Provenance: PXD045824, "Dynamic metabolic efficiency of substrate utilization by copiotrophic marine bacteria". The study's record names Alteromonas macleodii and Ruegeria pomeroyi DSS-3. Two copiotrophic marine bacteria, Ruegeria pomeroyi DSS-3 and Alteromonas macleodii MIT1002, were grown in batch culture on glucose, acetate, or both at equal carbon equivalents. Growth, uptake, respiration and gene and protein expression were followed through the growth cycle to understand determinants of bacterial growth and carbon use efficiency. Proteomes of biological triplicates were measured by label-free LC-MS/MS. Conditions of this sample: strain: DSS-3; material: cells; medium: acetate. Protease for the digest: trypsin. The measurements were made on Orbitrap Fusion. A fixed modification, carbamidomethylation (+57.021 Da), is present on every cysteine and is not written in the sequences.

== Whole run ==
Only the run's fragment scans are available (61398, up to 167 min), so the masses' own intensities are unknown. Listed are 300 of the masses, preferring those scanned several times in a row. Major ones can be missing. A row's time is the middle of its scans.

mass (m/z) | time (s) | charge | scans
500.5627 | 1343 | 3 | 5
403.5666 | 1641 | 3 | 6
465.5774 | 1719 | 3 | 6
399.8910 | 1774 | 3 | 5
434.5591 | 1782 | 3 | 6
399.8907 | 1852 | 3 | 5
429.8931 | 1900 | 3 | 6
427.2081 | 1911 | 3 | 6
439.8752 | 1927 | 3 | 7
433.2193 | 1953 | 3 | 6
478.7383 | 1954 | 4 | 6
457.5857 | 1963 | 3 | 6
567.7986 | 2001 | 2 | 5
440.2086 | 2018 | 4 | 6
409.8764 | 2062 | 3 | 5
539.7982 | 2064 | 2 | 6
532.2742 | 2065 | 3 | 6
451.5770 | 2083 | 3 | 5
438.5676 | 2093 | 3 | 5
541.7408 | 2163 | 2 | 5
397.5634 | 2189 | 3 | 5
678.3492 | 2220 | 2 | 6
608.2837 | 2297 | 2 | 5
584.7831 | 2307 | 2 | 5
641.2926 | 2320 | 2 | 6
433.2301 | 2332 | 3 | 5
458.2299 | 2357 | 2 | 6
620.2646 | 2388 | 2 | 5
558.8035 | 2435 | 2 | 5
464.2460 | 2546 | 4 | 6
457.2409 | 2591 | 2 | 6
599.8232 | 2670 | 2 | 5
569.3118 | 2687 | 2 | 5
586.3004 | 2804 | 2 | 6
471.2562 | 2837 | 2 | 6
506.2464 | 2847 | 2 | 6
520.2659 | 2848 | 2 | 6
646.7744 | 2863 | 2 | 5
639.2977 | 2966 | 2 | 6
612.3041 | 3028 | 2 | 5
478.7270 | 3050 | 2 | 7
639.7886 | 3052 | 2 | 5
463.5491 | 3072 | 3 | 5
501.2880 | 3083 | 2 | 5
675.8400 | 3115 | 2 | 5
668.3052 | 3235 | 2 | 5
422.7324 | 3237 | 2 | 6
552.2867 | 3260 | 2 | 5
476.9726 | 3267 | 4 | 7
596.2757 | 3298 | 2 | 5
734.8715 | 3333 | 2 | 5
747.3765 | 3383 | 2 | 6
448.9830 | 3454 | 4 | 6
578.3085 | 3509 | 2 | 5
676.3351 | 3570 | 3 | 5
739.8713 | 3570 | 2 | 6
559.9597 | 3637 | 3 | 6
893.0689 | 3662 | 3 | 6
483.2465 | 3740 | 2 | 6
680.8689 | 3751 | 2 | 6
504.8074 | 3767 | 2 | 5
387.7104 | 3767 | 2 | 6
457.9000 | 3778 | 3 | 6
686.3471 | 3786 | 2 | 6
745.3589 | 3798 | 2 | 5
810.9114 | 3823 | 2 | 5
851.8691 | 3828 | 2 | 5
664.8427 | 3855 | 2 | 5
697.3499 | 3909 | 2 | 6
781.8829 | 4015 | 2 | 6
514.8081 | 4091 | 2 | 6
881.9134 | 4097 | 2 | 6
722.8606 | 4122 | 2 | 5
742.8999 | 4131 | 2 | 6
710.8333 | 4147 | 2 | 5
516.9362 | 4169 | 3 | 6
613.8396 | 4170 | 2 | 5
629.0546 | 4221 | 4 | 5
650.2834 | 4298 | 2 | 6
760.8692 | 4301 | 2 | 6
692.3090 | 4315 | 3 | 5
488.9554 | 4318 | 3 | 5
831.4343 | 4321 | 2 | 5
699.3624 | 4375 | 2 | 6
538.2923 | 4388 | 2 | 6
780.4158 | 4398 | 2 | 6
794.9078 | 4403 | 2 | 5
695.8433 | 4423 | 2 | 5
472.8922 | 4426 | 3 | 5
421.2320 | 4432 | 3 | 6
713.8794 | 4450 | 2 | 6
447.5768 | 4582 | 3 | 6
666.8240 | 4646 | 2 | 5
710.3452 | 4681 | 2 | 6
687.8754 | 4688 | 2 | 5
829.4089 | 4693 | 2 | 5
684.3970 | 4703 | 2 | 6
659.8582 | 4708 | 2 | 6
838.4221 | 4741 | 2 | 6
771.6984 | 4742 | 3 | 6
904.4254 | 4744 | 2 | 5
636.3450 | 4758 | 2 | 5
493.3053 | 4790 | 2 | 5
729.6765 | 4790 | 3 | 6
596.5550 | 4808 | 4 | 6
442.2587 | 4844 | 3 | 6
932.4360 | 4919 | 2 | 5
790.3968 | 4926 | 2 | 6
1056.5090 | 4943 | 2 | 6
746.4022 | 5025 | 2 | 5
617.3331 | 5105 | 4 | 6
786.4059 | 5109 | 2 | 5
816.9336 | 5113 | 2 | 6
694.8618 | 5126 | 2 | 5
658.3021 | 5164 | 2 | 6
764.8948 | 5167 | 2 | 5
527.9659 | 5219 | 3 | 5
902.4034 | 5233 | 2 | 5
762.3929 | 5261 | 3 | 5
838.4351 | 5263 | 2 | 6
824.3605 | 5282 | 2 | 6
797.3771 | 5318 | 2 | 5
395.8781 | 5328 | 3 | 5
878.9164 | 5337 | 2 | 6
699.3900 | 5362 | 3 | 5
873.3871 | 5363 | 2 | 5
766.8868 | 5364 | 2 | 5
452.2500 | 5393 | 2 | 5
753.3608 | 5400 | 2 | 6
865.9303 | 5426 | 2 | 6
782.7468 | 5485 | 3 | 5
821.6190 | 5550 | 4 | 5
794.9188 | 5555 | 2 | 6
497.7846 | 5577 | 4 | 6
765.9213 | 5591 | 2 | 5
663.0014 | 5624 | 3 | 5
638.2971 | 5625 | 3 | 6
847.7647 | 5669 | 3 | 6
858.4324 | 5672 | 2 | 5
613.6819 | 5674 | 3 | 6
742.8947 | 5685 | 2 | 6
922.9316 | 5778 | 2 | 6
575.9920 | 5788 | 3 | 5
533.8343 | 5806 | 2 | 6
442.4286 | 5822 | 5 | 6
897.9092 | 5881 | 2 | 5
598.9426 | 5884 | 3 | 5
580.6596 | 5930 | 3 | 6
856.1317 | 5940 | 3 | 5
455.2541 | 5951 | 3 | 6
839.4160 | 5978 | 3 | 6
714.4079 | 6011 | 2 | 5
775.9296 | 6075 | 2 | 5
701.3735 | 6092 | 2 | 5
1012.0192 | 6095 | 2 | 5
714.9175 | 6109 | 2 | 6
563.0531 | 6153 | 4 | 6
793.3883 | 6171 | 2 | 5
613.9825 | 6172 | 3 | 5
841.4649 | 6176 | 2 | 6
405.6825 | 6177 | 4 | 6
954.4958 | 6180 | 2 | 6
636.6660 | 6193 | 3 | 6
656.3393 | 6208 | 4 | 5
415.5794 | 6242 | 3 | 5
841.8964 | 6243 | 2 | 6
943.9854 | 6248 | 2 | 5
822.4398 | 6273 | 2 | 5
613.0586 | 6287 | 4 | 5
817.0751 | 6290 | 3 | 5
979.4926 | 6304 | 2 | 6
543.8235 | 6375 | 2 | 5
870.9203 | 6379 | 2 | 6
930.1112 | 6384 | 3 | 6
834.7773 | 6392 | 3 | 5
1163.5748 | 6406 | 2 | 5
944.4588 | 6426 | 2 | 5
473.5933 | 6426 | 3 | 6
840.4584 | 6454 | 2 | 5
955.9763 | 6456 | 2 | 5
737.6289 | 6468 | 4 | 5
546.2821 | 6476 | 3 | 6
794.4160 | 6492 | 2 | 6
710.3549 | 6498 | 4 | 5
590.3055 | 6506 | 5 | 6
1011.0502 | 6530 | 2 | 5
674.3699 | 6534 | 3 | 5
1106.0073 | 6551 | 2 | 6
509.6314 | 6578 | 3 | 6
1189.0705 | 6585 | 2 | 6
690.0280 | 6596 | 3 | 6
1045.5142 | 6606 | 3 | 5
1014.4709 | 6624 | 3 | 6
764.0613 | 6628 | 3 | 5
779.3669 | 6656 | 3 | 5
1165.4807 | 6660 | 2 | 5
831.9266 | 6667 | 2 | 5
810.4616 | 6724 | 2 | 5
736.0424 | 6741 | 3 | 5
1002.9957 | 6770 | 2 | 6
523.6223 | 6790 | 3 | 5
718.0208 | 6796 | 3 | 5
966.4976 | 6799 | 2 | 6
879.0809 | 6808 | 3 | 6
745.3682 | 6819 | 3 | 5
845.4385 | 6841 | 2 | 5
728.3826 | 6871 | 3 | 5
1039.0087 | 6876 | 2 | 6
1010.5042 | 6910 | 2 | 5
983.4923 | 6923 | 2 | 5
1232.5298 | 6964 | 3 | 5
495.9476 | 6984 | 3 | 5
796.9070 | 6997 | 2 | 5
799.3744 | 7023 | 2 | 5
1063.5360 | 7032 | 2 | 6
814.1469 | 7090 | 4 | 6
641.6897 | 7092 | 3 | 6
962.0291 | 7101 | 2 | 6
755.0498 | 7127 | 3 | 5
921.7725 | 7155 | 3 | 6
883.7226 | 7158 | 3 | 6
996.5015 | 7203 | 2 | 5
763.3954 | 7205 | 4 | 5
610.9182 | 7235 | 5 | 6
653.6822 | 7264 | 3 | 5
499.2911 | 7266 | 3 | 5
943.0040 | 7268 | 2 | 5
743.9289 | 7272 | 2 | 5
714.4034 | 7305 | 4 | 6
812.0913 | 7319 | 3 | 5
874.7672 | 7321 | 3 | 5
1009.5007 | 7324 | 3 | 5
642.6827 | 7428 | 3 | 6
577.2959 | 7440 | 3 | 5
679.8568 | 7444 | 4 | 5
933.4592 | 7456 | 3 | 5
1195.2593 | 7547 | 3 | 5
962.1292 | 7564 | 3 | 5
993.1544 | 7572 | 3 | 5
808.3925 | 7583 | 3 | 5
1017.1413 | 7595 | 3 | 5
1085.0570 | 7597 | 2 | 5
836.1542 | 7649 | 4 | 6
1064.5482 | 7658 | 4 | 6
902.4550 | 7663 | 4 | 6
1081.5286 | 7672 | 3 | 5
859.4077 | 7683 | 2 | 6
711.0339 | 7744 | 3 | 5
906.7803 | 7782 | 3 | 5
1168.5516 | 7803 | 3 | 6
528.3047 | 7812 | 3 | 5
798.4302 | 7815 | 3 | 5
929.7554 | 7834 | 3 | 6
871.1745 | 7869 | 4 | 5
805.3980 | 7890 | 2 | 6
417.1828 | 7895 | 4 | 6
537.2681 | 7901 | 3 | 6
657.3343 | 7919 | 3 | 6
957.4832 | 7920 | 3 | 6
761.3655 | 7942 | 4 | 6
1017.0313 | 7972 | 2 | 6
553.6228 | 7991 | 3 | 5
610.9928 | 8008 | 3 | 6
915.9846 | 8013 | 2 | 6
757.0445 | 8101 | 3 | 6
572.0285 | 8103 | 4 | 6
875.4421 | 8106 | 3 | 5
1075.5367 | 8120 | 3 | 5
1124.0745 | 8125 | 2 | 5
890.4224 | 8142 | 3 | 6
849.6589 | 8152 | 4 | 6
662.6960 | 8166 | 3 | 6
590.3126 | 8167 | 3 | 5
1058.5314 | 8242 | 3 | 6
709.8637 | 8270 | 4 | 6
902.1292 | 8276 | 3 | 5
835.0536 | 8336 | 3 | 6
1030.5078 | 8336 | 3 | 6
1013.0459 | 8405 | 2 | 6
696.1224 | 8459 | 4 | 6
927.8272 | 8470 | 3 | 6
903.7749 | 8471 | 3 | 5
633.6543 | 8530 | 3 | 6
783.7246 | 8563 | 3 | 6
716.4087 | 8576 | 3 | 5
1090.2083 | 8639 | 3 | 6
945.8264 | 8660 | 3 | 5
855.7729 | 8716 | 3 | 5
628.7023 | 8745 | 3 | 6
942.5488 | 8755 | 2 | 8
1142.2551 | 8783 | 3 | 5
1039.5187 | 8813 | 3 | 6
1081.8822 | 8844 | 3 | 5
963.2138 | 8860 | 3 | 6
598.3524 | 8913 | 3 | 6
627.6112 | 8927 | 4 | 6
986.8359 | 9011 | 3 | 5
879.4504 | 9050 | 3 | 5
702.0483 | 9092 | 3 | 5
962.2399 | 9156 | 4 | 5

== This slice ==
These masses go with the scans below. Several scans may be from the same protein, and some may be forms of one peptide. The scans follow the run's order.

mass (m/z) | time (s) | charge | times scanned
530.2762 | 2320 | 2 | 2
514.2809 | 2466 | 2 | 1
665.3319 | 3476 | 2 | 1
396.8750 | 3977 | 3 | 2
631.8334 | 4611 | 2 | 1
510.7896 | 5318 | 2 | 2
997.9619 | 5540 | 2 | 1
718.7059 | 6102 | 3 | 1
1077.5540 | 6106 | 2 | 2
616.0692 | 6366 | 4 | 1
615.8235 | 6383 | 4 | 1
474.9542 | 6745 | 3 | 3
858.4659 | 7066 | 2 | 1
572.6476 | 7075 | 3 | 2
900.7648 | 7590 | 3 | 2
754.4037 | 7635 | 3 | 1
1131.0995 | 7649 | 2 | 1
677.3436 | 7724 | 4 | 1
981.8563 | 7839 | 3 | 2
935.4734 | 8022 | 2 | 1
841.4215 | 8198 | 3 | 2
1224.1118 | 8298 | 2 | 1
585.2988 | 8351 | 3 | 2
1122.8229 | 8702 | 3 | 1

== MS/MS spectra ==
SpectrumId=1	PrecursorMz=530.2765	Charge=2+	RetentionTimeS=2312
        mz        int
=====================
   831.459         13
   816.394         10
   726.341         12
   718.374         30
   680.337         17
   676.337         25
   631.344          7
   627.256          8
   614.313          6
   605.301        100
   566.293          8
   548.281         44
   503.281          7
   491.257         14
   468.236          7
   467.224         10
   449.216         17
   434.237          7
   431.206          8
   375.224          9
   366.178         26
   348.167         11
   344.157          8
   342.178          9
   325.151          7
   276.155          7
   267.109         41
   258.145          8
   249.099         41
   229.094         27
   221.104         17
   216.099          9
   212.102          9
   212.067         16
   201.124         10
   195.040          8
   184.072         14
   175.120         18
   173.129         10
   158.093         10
Matched peaks: 276.155 is y2, 375.224 is y3, 503.281 is y4, 631.344 is y5, 718.374 is y6, 831.459 is y7, 229.094 is b2, 342.178 is b3, 258.145 is y2-H2O, 614.313 is y5-NH3, 212.067 is b2-NH3, 325.151 is b3-NH3, 344.157 is internal-SQQ
Top candidate: NNLSQQVEK (very high, 99%)
Protein: Chromosome partitioning protein ParA (parA, Q5LWF1)
Probable co-eluting peptide: EHVTVNAGTAGGGGTTR (3+), giving 175.120 is y1, 267.109 is b2, 366.178 is b3, 434.237 is y4, 467.224 is b4, 491.257 is y5, 548.281 is y6, 566.293 is b5, 605.301 is y7, 676.337 is y8, 680.337 is b6

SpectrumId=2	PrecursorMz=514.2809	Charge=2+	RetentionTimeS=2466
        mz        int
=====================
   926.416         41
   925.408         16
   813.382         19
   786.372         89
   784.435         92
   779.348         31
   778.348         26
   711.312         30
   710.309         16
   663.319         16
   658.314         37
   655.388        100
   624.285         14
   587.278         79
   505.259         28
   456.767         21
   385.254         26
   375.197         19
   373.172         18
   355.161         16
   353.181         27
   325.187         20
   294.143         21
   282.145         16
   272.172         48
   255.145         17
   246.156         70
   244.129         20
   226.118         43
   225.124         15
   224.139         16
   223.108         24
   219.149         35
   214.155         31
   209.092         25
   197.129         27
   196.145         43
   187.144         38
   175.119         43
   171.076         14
Matched peaks: 175.119 is y1, 272.172 is y2, 385.254 is y3, 655.388 is y6, 784.435 is y7, 456.767 is y8++, 244.129 is b2, 373.172 is b3, 255.145 is y2-NH3, 226.118 is b2-H2O, 355.161 is b3-H2O
Top candidate: DKEGNVIPR (very high, 99%)
Protein: Sulfur oxidation Z protein (soxZ, Q5LUQ8)
Probable co-eluting peptide: QLGAAPDEAR (2+), giving 246.156 is y2, 375.197 is y3, 587.278 is y5, 658.314 is y6, 786.372 is y8

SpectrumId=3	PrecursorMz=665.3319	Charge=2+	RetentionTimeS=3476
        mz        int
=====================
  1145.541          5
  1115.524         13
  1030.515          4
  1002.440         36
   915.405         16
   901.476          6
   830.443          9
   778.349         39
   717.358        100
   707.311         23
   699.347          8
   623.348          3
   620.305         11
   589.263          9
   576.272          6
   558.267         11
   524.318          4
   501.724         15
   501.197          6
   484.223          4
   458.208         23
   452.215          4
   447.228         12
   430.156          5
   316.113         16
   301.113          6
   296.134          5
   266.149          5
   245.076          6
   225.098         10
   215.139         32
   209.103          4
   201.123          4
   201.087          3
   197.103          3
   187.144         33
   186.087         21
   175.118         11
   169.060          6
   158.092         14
Matched peaks: 175.118 is y1, 447.228 is y4, 576.272 is y5, 707.311 is y6, 778.349 is y7, 915.405 is y8, 458.208 is y8++, 1002.440 is y9, 501.724 is y9++, 1115.524 is y10, 558.267 is y10++, 215.139 is b2, 623.348 is b6, 158.092 is y1-NH3, 187.144 is a2, 197.103 is internal-SH-CO, 201.123 is internal-IS, 209.103 is internal-HA, 225.098 is internal-SH, 296.134 is internal-SHA
Top candidate: TLISHAMESGQR (very high, 99%)
Protein: Sulfur oxidation Z protein (soxZ, Q5LUQ8)
Probable co-eluting peptide: NADEALPPASMSK (2+), giving 186.087 is b2, 301.113 is b3, 430.156 is b4, 452.215 is y4, 620.305 is y6, 717.358 is y7, 830.443 is y8, 901.476 is y9, 1030.515 is y10, 1145.541 is y11

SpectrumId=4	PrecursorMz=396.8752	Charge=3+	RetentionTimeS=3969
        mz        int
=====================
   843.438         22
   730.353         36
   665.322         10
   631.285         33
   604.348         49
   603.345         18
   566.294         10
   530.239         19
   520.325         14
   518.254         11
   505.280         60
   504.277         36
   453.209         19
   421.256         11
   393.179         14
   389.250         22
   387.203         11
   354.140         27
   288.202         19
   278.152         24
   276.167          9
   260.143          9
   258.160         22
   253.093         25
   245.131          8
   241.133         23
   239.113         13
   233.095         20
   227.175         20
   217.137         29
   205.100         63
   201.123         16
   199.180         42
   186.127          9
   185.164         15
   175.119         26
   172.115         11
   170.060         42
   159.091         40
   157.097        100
Matched peaks: 278.152 is y2, 393.179 is y3, 530.239 is y4, 631.285 is y5, 730.353 is y6, 843.438 is y7, 233.095 is b2, 260.143 is y2-H2O, 205.100 is a2, 354.140 is internal-THD, 453.209 is internal-VTHD
Top candidate: TMILVTHDMK (low, 50%); TMIIVTHDMK (low, 50%)
Leucine and isoleucine cannot be told apart here.
Protein: His/Glu/Gln/Arg/opine family ABC transporter, ATP-binding protein (SPO1307, Q5LTV5)

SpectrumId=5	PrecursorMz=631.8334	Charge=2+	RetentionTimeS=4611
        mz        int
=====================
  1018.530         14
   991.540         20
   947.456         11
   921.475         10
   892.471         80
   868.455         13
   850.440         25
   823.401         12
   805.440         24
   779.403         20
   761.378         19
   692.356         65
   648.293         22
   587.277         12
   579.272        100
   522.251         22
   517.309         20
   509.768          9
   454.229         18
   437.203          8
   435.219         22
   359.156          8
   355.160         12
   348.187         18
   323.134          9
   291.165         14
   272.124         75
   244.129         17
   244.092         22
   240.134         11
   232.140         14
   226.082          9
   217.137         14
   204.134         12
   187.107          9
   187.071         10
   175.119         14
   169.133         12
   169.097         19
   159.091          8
Matched peaks: 204.134 is y2, 291.165 is y3, 348.187 is y4, 435.219 is y5, 522.251 is y6, 579.272 is y7, 692.356 is y8, 805.440 is y9, 892.471 is y10, 991.540 is y11, 272.124 is b3, 187.107 is y2-NH3, 244.129 is a3
Top candidate: GDVVSLIGSSGSGK (very high, 99%)
Protein: His/Glu/Gln/Arg/opine family ABC transporter, ATP-binding protein (SPO1307, Q5LTV5)

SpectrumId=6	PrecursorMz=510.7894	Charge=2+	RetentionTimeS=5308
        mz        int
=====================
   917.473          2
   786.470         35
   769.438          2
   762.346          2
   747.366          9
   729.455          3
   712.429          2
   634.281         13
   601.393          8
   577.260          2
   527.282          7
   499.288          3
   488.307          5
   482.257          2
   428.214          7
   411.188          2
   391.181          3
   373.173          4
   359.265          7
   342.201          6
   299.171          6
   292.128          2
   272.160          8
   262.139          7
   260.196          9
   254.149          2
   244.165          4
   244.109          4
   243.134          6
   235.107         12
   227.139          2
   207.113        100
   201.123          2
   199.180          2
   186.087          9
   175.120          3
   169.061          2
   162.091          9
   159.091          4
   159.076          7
Matched peaks: 260.196 is y2, 359.265 is y3, 488.307 is y4, 601.393 is y5, 729.455 is y6, 786.470 is y7, 235.107 is b2, 292.128 is b3, 712.429 is y6-NH3, 769.438 is y7-NH3, 207.113 is a2, 186.087 is internal-GQ, 243.134 is internal-LE, 299.171 is internal-GQL, 342.201 is internal-LEV, 428.214 is internal-GQLE
Top candidate: SFGQLEVLK (very high, 99%)
Protein: His/Glu/Gln/Arg/opine family ABC transporter, ATP-binding protein (SPO1307, Q5LTV5)
Probable co-eluting peptide: TGLLGWEDK (2+), giving 159.076 is b2, 262.139 is y2, 272.160 is b3, 391.181 is y3, 577.260 is y4, 634.281 is y5, 747.366 is y6, 917.473 is y8

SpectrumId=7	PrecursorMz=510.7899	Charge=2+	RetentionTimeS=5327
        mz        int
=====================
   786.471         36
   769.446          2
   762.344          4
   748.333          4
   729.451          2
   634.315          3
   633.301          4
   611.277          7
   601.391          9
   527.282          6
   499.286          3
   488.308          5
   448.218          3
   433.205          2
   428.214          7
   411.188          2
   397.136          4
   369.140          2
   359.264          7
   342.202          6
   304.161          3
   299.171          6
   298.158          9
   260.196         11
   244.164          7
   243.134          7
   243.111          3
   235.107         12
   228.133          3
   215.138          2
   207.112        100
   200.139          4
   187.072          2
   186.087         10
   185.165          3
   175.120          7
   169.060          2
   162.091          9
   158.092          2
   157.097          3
The same precursor as scan 6 and at about the same time. The peaks in common include scan 6's b2, y2, y3, y4, y5, y6 and y7.
Matched peaks: 260.196 is y2, 359.264 is y3, 488.308 is y4, 601.391 is y5, 729.451 is y6, 786.471 is y7, 235.107 is b2, 769.446 is y7-NH3, 207.112 is a2, 158.092 is internal-GQ-CO, 186.087 is internal-GQ, 215.138 is internal-LE-CO, 243.134 is internal-LE, 299.171 is internal-GQL, 342.202 is internal-LEV, 428.214 is internal-GQLE
Top candidate: SFGQLEVLK (very high, 99%)
Protein: His/Glu/Gln/Arg/opine family ABC transporter, ATP-binding protein (SPO1307, Q5LTV5)

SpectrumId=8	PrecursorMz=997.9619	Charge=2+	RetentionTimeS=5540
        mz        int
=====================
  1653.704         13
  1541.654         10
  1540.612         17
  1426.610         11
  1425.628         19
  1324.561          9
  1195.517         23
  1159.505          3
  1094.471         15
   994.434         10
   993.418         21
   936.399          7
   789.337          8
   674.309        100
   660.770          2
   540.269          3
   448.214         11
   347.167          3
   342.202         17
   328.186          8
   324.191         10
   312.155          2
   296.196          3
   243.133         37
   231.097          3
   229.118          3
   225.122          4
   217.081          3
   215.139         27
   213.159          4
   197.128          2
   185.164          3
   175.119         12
Matched peaks: 175.119 is y1, 347.167 is y3, 448.214 is y4, 674.309 is y6, 789.337 is y7, 936.399 is y8, 993.418 is y9, 1094.471 is y10, 1195.517 is y11, 1324.561 is y12, 1653.704 is y15, 243.133 is b2, 342.202 is b3, 225.122 is b2-H2O, 324.191 is b3-H2O, 215.139 is a2, 185.164 is internal-IV-CO, 213.159 is internal-IV, 217.081 is internal-DT, 229.118 is internal-LD, 231.097 is internal-TE, 328.186 is internal-VLD
Top candidate: EIVLDTETTGFDPETGDR (very high, 99%)
Protein: DNA polymerase III subunit epsilon (dnaQ, Q5LLN3)

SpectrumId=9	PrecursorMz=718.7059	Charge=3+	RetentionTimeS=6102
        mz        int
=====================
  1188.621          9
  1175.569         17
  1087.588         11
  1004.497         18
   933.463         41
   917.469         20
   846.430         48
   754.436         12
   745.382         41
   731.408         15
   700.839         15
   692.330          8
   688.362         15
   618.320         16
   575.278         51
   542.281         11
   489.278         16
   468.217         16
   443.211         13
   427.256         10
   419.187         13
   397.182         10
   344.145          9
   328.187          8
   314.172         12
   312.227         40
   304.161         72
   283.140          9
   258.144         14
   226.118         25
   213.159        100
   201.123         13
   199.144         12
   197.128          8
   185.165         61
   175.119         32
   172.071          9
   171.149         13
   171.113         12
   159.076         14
Matched peaks: 175.119 is y1, 304.161 is y2, 419.187 is y3, 575.278 is y5, 688.362 is y6, 745.382 is y7, 846.430 is y8, 933.463 is y9, 1004.497 is y10, 1175.569 is y12, 700.839 is y14++, 213.159 is b2, 312.227 is b3, 754.436 is b7, 692.330 is y14-NH3++, 185.165 is a2, 171.113 is internal-GL, 171.149 is internal-VV-CO, 172.071 is internal-GN, 199.144 is internal-VV, 226.118 is internal-PQ, 283.140 is internal-PQG, 314.172 is internal-VVD, 328.187 is internal-VDL, 344.145 is internal-DLD, 397.182 is internal-PQGN, 427.256 is internal-LVVD, 443.211 is internal-VDLD, 468.217 is internal-PQGNA
Top candidate: VLVVDLDPQGNASTGLGVDER (very high, 99%)
Protein: Chromosome partitioning protein ParA (parA, Q5LWF1)
Probable co-eluting peptide: SAVAQDPVAQTGLADLESVQR (3+), giving 159.076 is b2, 258.144 is b3, 489.278 is y4, 618.320 is y5, 731.408 is y6, 917.469 is y8, 1188.621 is y11

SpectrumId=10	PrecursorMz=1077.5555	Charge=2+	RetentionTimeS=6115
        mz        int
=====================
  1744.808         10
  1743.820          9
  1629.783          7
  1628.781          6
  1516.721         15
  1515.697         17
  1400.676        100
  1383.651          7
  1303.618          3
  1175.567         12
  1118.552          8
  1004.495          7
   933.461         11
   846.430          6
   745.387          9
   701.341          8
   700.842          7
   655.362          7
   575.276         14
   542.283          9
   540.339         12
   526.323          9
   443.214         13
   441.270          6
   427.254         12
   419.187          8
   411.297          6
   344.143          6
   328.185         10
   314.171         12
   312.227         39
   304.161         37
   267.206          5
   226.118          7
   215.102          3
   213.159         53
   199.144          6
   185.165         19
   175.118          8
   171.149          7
Same neutral mass as scan 9, in a different charge state and at about the same time. Recurring here: scan 9's y3, y5, y7, y8, y9, y10, y12 and y14++.
Matched peaks: 175.118 is y1, 304.161 is y2, 419.187 is y3, 575.276 is y5, 745.387 is y7, 846.430 is y8, 933.461 is y9, 1004.495 is y10, 1118.552 is y11, 1175.567 is y12, 1303.618 is y13, 1400.676 is y14, 700.842 is y14++, 1515.697 is y15, 1628.781 is y16, 1743.820 is y17, 213.159 is b2, 312.227 is b3, 411.297 is b4, 526.323 is b5, 1383.651 is y14-NH3, 185.165 is a2, 171.149 is internal-VV-CO, 199.144 is internal-VV, 215.102 is internal-VD, 226.118 is internal-PQ, 314.171 is internal-VVD, 328.185 is internal-VDL, 344.143 is internal-DLD, 427.254 is internal-LVVD, 443.214 is internal-VDLD, 701.341 is y14++ 13C, 1629.783 is y16 13C
Top candidate: VLVVDLDPQGNASTGLGVDER (very high, 99%)
Protein: Chromosome partitioning protein ParA (parA, Q5LWF1)

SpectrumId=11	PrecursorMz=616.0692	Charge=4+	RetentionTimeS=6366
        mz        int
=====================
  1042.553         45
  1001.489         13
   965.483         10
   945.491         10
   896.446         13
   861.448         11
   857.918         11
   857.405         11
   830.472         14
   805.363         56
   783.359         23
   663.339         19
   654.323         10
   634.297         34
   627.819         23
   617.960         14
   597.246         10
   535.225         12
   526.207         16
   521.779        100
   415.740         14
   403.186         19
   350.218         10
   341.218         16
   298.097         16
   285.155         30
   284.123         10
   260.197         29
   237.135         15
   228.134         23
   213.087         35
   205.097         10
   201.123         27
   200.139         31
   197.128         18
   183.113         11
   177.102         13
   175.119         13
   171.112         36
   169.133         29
Matched peaks: 260.197 is y2, 830.472 is y7, 415.740 is y7++, 945.491 is y8, 1042.553 is y9, 521.779 is y9++, 627.819 is y11++, 663.339 is y12++, 857.405 is y15++, 171.112 is b2, 285.155 is b3, 284.123 is internal-DAP, 341.218 is internal-LNL, 350.218 is internal-LVH, 526.207 is internal-HCLD, 654.323 is internal-PDAVRD
Top candidate: GLNLLVHCLDAPDPDAVRDEIK selected as M+1 (high, 90%)
Protein: PH adaption potassium efflux system protein PhaE (phaE, Q5LPF2)

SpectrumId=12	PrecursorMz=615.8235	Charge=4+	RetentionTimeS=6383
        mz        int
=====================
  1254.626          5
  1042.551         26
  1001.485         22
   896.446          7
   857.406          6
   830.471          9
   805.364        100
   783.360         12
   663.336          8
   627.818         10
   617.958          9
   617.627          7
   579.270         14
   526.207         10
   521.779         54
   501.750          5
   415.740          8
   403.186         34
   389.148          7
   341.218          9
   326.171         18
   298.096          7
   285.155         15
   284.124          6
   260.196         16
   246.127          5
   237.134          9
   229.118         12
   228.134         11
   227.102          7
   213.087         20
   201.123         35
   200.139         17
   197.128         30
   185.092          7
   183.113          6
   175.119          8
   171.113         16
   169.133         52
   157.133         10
Matched peaks: 260.196 is y2, 830.471 is y7, 415.740 is y7++, 1042.551 is y9, 521.779 is y9++, 1254.626 is y11, 627.818 is y11++, 663.336 is y12++, 857.406 is y15++, 617.627 is y16+++, 171.113 is b2, 285.155 is b3, 284.124 is internal-DAP, 341.218 is internal-LNL, 389.148 is internal-CLD, 526.207 is internal-HCLD, 617.958 is y16+++ 13C
Top candidate: GLNLLVHCLDAPDPDAVRDEIK (high, 90%)
Protein: PH adaption potassium efflux system protein PhaE (phaE, Q5LPF2)

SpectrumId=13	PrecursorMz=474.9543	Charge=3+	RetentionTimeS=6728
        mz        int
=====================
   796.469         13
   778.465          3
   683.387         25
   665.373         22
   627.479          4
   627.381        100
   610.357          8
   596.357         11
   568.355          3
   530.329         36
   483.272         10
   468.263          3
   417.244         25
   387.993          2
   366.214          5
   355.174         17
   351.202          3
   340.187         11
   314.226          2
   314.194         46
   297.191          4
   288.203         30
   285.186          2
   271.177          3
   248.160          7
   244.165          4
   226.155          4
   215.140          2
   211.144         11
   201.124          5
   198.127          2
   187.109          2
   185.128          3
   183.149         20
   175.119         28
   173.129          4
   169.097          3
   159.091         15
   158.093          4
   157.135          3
Matched peaks: 175.119 is y1, 288.203 is y2, 417.244 is y3, 530.329 is y4, 627.381 is y5, 314.194 is y5++, 226.155 is b2, 297.191 is b3, 483.272 is b4, 596.357 is b5, 683.387 is b6, 796.469 is b7, 158.093 is y1-NH3, 271.177 is y2-NH3, 610.357 is y5-NH3, 665.373 is b6-H2O, 778.465 is b7-H2O, 169.097 is internal-PA, 173.129 is internal-IS-CO, 183.149 is internal-IP-CO, 201.124 is internal-IS, 211.144 is internal-IP, 340.187 is internal-PLE, 355.174 is internal-PAW, 468.263 is internal-PAWI, 159.091 is imm W
Top candidate: KPAWISIPLELR (very high, 99%)
Protein: PH adaption potassium efflux system protein PhaE (phaE, Q5LPF2)

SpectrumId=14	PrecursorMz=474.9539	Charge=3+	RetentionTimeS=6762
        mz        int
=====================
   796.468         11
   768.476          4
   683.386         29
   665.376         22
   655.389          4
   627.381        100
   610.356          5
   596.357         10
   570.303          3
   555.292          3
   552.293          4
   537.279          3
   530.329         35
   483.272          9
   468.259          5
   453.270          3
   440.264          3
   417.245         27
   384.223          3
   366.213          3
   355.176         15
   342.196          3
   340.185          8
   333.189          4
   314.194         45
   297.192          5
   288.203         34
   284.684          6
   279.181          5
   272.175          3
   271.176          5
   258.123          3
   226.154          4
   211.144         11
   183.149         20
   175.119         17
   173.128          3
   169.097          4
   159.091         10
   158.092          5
The same precursor as scan 13. The peaks in common include scan 13's b6, b7, y1, y2, y3, y4, y5 and y5++.
Matched peaks: 175.119 is y1, 288.203 is y2, 417.245 is y3, 530.329 is y4, 627.381 is y5, 314.194 is y5++, 226.154 is b2, 297.192 is b3, 483.272 is b4, 596.357 is b5, 683.386 is b6, 342.196 is b6++, 796.468 is b7, 158.092 is y1-NH3, 271.176 is y2-NH3, 610.356 is y5-NH3, 279.181 is b3-H2O, 665.376 is b6-H2O, 333.189 is b6-H2O++, 655.389 is a6, 768.476 is a7, 169.097 is internal-PA, 183.149 is internal-IP-CO, 211.144 is internal-IP, 258.123 is internal-AW, 340.185 is internal-PLE, 355.176 is internal-PAW, 453.270 is internal-IPLE, 468.259 is internal-PAWI, 555.292 is internal-PAWIS, 159.091 is imm W
Top candidate: KPAWISIPLELR (very high, 99%)
Protein: PH adaption potassium efflux system protein PhaE (phaE, Q5LPF2)

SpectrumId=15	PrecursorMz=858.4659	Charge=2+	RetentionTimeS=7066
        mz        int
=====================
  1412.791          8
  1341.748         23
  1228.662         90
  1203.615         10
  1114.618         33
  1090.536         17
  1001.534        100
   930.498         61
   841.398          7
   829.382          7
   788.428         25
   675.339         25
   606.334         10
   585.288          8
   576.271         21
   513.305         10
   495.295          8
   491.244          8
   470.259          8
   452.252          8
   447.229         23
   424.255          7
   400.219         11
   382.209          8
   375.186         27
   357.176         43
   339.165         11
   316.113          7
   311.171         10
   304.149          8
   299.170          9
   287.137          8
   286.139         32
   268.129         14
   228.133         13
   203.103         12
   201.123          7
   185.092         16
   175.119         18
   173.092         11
Matched peaks: 175.119 is y1, 447.229 is y4, 576.271 is y5, 675.339 is y6, 788.428 is y7, 930.498 is y9, 1001.534 is y10, 1114.618 is y11, 1228.662 is y12, 1341.748 is y13, 1412.791 is y14, 203.103 is b2, 304.149 is b3, 375.186 is b4, 185.092 is b2-H2O, 286.139 is b3-H2O, 357.176 is b4-H2O, 470.259 is b5-H2O, 585.288 is b6-NH3, 173.092 is internal-TA, 228.133 is internal-IN, 299.170 is internal-AIN, 400.219 is internal-TAIN
Top candidate: TTTAINLAAALVESGQR (very high, 99%)
Protein: Chromosome partitioning protein ParA (parA, Q5LWF1)

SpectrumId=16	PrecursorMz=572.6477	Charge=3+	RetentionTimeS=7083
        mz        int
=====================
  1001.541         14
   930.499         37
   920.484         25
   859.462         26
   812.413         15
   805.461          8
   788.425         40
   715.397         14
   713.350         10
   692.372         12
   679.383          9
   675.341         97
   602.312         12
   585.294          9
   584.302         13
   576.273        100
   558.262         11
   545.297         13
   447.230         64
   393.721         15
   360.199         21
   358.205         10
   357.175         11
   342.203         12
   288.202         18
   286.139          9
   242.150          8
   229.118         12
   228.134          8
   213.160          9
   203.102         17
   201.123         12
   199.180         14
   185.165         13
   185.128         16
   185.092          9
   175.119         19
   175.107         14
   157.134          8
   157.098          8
The same neutral mass as scan 15, at another charge and at about the same time. Shared peaks include scan 15's b2, y1, y4, y5, y6, y7, y9 and y10.
Matched peaks: 175.119 is y1, 360.199 is y3, 447.230 is y4, 576.273 is y5, 675.341 is y6, 788.425 is y7, 859.462 is y8, 930.499 is y9, 1001.541 is y10, 203.102 is b2, 602.312 is b6, 715.397 is b7, 558.262 is y5-H2O, 185.092 is b2-H2O, 286.139 is b3-H2O, 357.175 is b4-H2O, 584.302 is b6-H2O, 175.107 is a2, 157.134 is internal-AI-CO, 185.128 is internal-AI, 185.165 is internal-LV-CO, 201.123 is internal-VE-CO, 213.160 is internal-LV, 228.134 is internal-IN, 229.118 is internal-VE, 342.203 is internal-LVE
Top candidate: TTTAINLAAALVESGQR (very high, 99%)
Protein: Chromosome partitioning protein ParA (parA, Q5LWF1)

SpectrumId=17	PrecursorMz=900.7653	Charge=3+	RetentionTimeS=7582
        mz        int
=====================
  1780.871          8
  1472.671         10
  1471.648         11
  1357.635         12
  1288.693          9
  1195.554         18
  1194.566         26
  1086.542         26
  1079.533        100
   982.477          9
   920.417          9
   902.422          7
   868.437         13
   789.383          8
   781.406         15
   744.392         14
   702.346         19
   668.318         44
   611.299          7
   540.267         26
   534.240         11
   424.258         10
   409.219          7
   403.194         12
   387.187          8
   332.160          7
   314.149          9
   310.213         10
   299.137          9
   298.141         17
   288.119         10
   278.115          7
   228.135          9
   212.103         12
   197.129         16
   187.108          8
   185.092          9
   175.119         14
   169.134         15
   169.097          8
Matched peaks: 175.119 is y1, 409.219 is y3, 540.267 is y4, 611.299 is y5, 668.318 is y6, 781.406 is y7, 868.437 is y8, 982.477 is y9, 1079.533 is y10, 1194.566 is y11, 1357.635 is y12, 1471.648 is y13, 1780.871 is y16, 187.108 is b2, 387.187 is b4, 789.383 is b8, 920.417 is b9, 169.097 is b2-H2O, 298.141 is b3-H2O, 902.422 is b9-H2O, 169.134 is internal-PV-CO, 185.092 is internal-PS, 197.129 is internal-PV, 212.103 is internal-PN, 228.135 is internal-LN, 278.115 is internal-NY, 288.119 is internal-SEA, 299.137 is internal-PNS, 310.213 is internal-PVL, 314.149 is internal-PSF-H2O, 332.160 is internal-PSF, 424.258 is internal-PVLN, 534.240 is internal-PSFAM, 702.346 is internal-PVLNYD
Top candidate: VSEAPSFAMPVLNYDPNSLGAMAYR (very high, 99%)
Protein: Chromosome partitioning protein ParA (parA, Q5LWF1)

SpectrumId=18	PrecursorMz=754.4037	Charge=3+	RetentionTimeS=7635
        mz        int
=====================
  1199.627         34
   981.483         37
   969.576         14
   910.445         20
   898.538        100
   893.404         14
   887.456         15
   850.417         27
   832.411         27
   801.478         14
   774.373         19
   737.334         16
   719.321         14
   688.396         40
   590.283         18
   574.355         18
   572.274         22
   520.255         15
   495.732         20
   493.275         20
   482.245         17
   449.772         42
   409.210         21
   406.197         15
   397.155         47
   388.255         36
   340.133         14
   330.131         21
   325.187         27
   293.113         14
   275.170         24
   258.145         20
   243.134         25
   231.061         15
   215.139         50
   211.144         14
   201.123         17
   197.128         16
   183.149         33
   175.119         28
Matched peaks: 275.170 is y2, 388.255 is y3, 574.355 is y5, 688.396 is y6, 801.478 is y7, 898.538 is y8, 449.772 is y8++, 969.576 is y9, 1199.627 is y11, 243.134 is b2, 737.334 is b6, 850.417 is b7, 258.145 is y2-NH3, 590.283 is b5-H2O, 719.321 is b6-H2O, 832.411 is b7-H2O, 215.139 is a2, 183.149 is internal-PL-CO, 211.144 is internal-PL, 231.061 is internal-DD, 293.113 is internal-YE, 325.187 is internal-PLN, 330.131 is internal-VDD, 406.197 is internal-YEL
Top candidate: ELTTYELLVDDAPLNSVIQK (very high, 99%)
Protein: Chromosome partitioning protein ParA (parA, Q5LWF1)

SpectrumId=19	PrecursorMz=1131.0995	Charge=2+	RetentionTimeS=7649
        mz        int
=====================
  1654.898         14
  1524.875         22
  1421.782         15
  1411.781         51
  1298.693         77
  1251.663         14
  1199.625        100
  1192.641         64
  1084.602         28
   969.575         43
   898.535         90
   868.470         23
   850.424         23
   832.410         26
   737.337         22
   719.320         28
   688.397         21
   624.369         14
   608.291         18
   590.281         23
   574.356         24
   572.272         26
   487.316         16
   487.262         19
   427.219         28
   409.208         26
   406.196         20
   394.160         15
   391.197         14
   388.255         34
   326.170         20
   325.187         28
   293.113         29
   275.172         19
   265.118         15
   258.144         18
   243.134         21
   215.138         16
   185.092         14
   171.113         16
The same neutral mass as scan 18, at another charge and at about the same time. Recurring here: scan 18's b7, y2, y3, y5, y6, y8, y9 and y11.
Matched peaks: 275.172 is y2, 388.255 is y3, 574.356 is y5, 688.397 is y6, 898.535 is y8, 969.575 is y9, 1084.602 is y10, 1199.625 is y11, 1298.693 is y12, 1411.781 is y13, 1524.875 is y14, 243.134 is b2, 608.291 is b5, 737.337 is b6, 850.424 is b7, 258.144 is y2-NH3, 326.170 is b3-H2O, 427.219 is b4-H2O, 590.281 is b5-H2O, 719.320 is b6-H2O, 832.410 is b7-H2O, 215.138 is a2, 265.118 is internal-TY, 293.113 is internal-YE, 325.187 is internal-PLN, 394.160 is internal-TYE, 406.196 is internal-YEL, 624.369 is internal-PLNSVI
Top candidate: ELTTYELLVDDAPLNSVIQK (very high, 99%)
Protein: Chromosome partitioning protein ParA (parA, Q5LWF1)

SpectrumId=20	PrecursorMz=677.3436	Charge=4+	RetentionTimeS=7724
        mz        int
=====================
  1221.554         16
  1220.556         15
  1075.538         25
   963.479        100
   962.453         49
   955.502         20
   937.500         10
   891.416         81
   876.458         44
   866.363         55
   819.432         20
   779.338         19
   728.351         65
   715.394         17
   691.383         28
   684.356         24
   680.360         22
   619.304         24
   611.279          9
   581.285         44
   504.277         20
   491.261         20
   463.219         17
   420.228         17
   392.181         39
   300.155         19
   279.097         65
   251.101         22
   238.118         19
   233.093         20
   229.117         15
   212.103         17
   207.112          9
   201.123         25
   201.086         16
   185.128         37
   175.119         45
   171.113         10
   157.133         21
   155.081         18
Matched peaks: 175.119 is y1, 504.277 is y4, 619.304 is y5, 779.338 is y6, 866.363 is y7, 1220.556 is y11, 680.360 is b7-H2O, 1221.554 is y11 13C
Top candidate: SPEAITVLAGTITMTPGTVSCDLSER (low, 60%)
Protein: PH adaption potassium efflux system protein PhaE (phaE, Q5LPF2), if the peptide is right
Probable co-eluting peptide: LAAEEGILTGISGGASLAAAMK (3+), giving 185.128 is b2, 420.228 is y4, 491.261 is y5, 684.356 is b7, 691.383 is y7, 819.432 is y9, 876.458 is y10, 955.502 is b10

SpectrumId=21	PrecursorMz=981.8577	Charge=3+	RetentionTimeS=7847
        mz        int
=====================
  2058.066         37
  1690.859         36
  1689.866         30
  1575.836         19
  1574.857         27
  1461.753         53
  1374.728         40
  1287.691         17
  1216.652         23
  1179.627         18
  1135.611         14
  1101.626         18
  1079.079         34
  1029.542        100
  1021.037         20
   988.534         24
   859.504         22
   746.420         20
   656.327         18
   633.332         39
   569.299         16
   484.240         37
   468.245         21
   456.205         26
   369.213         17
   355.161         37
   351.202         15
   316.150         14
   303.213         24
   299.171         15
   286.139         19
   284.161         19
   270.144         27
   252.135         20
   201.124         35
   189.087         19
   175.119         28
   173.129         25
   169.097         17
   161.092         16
Matched peaks: 175.119 is y1, 303.213 is y2, 633.332 is y5, 746.420 is y6, 859.504 is y7, 988.534 is y8, 1101.626 is y9, 1216.652 is y10, 1287.691 is y11, 1374.728 is y12, 1461.753 is y13, 1574.857 is y14, 1689.866 is y15, 2058.066 is y19, 1029.542 is y19++, 1079.079 is y20++, 1135.611 is y21++, 189.087 is b2, 1021.037 is y19-NH3++, 284.161 is b3-H2O, 456.205 is b5-H2O, 569.299 is b6-H2O, 656.327 is b7-H2O, 161.092 is a2, 169.097 is internal-PA, 173.129 is internal-SI-CO, 201.124 is internal-SI, 252.135 is internal-PAT-H2O, 270.144 is internal-PAT, 286.139 is internal-IDG, 316.150 is internal-SID, 369.213 is internal-VPAT, 484.240 is internal-PATVD, 1690.859 is y15 13C
Top candidate: TSIDGLSIVPATVDLSSADIELISNEKR (very high, 99%)
Protein: Chromosome partitioning protein ParA (parA, Q5LWF1)

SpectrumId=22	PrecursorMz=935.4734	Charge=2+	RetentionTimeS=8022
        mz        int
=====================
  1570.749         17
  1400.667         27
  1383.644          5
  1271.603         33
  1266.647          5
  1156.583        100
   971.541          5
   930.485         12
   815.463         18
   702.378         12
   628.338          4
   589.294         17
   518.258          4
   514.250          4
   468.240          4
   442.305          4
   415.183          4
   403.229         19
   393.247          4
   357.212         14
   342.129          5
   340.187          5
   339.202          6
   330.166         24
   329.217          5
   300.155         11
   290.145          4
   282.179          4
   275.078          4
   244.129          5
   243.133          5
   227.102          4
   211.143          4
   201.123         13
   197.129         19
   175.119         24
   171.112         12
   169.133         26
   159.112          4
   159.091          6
Matched peaks: 175.119 is y1, 290.145 is y2, 403.229 is y3, 518.258 is y4, 589.294 is y5, 702.378 is y6, 815.463 is y7, 930.485 is y8, 1156.583 is y10, 1271.603 is y11, 1400.667 is y12, 1570.749 is y14, 201.123 is b2, 357.212 is b4, 282.179 is b3-H2O, 339.202 is b4-H2O, 329.217 is a4, 171.112 is internal-GL, 227.102 is internal-PE, 243.133 is internal-LE, 244.129 is internal-SVG, 300.155 is internal-GLE, 342.129 is internal-EDP, 415.183 is internal-GLED
Top candidate: LSVGLEDPEDLIADLDR (very high, 99%)
Protein: Cys/Met metabolism PLP-dependent enzyme family protein (SPO0413, Q5LWC9)

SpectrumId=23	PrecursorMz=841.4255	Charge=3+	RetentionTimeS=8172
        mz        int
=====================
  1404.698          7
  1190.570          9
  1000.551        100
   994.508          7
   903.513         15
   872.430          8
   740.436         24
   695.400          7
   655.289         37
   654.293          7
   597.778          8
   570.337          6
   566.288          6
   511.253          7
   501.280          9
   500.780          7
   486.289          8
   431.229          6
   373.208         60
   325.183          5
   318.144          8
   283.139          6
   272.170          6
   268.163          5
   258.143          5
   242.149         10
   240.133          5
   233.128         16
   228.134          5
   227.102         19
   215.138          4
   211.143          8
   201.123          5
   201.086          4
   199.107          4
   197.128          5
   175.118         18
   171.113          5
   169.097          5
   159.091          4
Matched peaks: -
Top candidate: no confident match

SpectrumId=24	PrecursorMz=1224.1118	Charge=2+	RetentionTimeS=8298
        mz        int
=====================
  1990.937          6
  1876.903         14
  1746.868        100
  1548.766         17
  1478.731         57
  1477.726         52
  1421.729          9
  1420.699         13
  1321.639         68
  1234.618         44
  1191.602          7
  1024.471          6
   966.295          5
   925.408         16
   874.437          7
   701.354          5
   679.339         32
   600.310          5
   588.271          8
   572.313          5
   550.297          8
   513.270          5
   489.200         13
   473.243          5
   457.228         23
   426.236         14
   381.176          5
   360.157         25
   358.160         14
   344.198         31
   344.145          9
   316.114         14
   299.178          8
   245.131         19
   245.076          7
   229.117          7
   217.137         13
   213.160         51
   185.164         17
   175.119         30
Matched peaks: 175.119 is y1, 550.297 is y4, 679.339 is y5, 925.408 is y7, 1024.471 is y8, 1234.618 is y10, 1321.639 is y11, 1420.699 is y12, 1477.726 is y13, 1548.766 is y14, 1746.868 is y16, 1990.937 is y18, 213.160 is b2, 344.198 is b3, 572.313 is b5, 701.354 is b6, 185.164 is a2, 217.137 is internal-LM-CO, 229.117 is internal-LD, 245.076 is internal-DE, 245.131 is internal-LM, 358.160 is internal-LDE, 360.157 is internal-MLD, 426.236 is internal-PTAGV, 473.243 is internal-LMLD, 489.200 is internal-MLDE, 1478.731 is y13 13C
Top candidate: VLMLDEPTAGVSPIVMDELFDR (very high, 99%)
Protein: Branched-chain amino acid ABC transporter, ATP-binding protein (SPO1937, Q5LS33)

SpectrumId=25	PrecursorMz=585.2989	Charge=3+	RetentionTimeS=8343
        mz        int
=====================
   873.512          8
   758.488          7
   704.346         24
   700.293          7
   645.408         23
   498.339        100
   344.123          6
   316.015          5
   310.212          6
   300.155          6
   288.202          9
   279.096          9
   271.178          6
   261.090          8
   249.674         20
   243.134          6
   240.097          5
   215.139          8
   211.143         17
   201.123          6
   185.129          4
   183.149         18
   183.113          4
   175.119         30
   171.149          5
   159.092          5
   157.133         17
Matched peaks: 175.119 is y1, 288.202 is y2, 498.339 is y4, 249.674 is y4++, 645.408 is y5, 758.488 is y6, 873.512 is y7, 271.178 is y2-NH3, 344.123 is b3-H2O, 700.293 is b6-H2O, 183.149 is internal-PI-CO, 211.143 is internal-PI, 261.090 is internal-ME, 279.096 is internal-YD
Top candidate: ETMEQVYDLFPILR (high, 90%)
Protein: Branched-chain amino acid ABC transporter, ATP-binding protein (SPO1937, Q5LS33)

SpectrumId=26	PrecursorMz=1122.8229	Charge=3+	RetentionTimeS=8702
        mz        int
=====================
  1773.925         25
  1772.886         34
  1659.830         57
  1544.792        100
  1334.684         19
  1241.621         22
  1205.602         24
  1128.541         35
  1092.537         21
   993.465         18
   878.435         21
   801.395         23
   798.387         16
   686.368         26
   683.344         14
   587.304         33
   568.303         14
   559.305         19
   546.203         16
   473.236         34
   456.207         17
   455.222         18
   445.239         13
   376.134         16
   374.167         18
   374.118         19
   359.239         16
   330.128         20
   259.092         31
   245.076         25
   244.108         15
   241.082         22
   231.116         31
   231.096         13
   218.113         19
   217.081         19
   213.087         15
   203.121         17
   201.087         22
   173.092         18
Matched peaks: -
Top candidate: no reliable match
A peptide near this m/z would explain some peaks: TTGNVIDPLEIVDEFGADALR (2+), giving 359.239 is y3, 374.167 is b4, 473.236 is b5, 878.435 is y8, 993.465 is y9, 1092.537 is y10, 1544.792 is y14, 1659.830 is y15

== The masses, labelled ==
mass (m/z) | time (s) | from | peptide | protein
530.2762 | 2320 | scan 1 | NNLSQQVEK | parA
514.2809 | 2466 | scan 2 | DKEGNVIPR | soxZ
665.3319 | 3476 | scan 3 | TLISHAMESGQR | soxZ
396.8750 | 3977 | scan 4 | TMILVTHDMK (I or L uncertain) | His/Glu/Gln/Arg/opine family ABC transporter, ATP-binding protein (Q5LTV5)
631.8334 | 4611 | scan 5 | GDVVSLIGSSGSGK | His/Glu/Gln/Arg/opine family ABC transporter, ATP-binding protein (Q5LTV5)
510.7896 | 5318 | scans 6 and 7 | SFGQLEVLK | His/Glu/Gln/Arg/opine family ABC transporter, ATP-binding protein (Q5LTV5)
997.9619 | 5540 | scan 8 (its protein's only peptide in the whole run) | EIVLDTETTGFDPETGDR | dnaQ (rests on one peptide)
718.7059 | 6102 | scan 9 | VLVVDLDPQGNASTGLGVDER | parA
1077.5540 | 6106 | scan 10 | VLVVDLDPQGNASTGLGVDER | parA
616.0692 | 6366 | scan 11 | GLNLLVHCLDAPDPDAVRDEIK selected as M+1 | phaE
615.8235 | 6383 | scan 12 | GLNLLVHCLDAPDPDAVRDEIK | phaE
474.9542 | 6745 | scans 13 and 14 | KPAWISIPLELR | phaE
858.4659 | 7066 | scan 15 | TTTAINLAAALVESGQR | parA
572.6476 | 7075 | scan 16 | TTTAINLAAALVESGQR | parA
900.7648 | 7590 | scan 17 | VSEAPSFAMPVLNYDPNSLGAMAYR | parA
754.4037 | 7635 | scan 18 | ELTTYELLVDDAPLNSVIQK | parA
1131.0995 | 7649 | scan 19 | ELTTYELLVDDAPLNSVIQK | parA
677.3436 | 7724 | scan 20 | SPEAITVLAGTITMTPGTVSCDLSER (uncertain) | phaE, if the peptide is right
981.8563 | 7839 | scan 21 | TSIDGLSIVPATVDLSSADIELISNEKR | parA
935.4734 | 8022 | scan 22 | LSVGLEDPEDLIADLDR | Cys/Met metabolism PLP-dependent enzyme family protein (Q5LWC9)
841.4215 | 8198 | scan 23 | unassigned | -
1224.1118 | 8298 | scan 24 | VLMLDEPTAGVSPIVMDELFDR | Branched-chain amino acid ABC transporter, ATP-binding protein (Q5LS33)
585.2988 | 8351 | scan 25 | ETMEQVYDLFPILR | Branched-chain amino acid ABC transporter, ATP-binding protein (Q5LS33)
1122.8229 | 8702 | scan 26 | unassigned | -

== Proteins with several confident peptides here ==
- Scans 1, 9, 10, 15, 16, 17, 18, 19 and 21: 6 peptides of Chromosome partitioning protein ParA (parA, Q5LWF1). These scans cover residues 25-110, 199-207 and 228-252 of its 267 residues.
- Scans 2 and 3: 2 peptides of Sulfur oxidation Z protein (soxZ, Q5LUQ8). These scans cover residues 25-36 and 38-46 of its 109 residues.
- Scans 4, 5, 6 and 7: 3 peptides of His/Glu/Gln/Arg/opine family ABC transporter, ATP-binding protein (SPO1307, Q5LTV5). These scans cover residues 16-24, 33-46 and 204-213 of its 258 residues.
- Scans 11, 12, 13 and 14: 2 peptides of PH adaption potassium efflux system protein PhaE (phaE, Q5LPF2). These scans cover residues 94-105 and 132-153 of its 165 residues. Scan 20 may belong here too.
- Scans 24 and 25: 2 peptides of Branched-chain amino acid ABC transporter, ATP-binding protein (SPO1937, Q5LS33). These scans cover residues 154-167 and 197-218 of its 276 residues.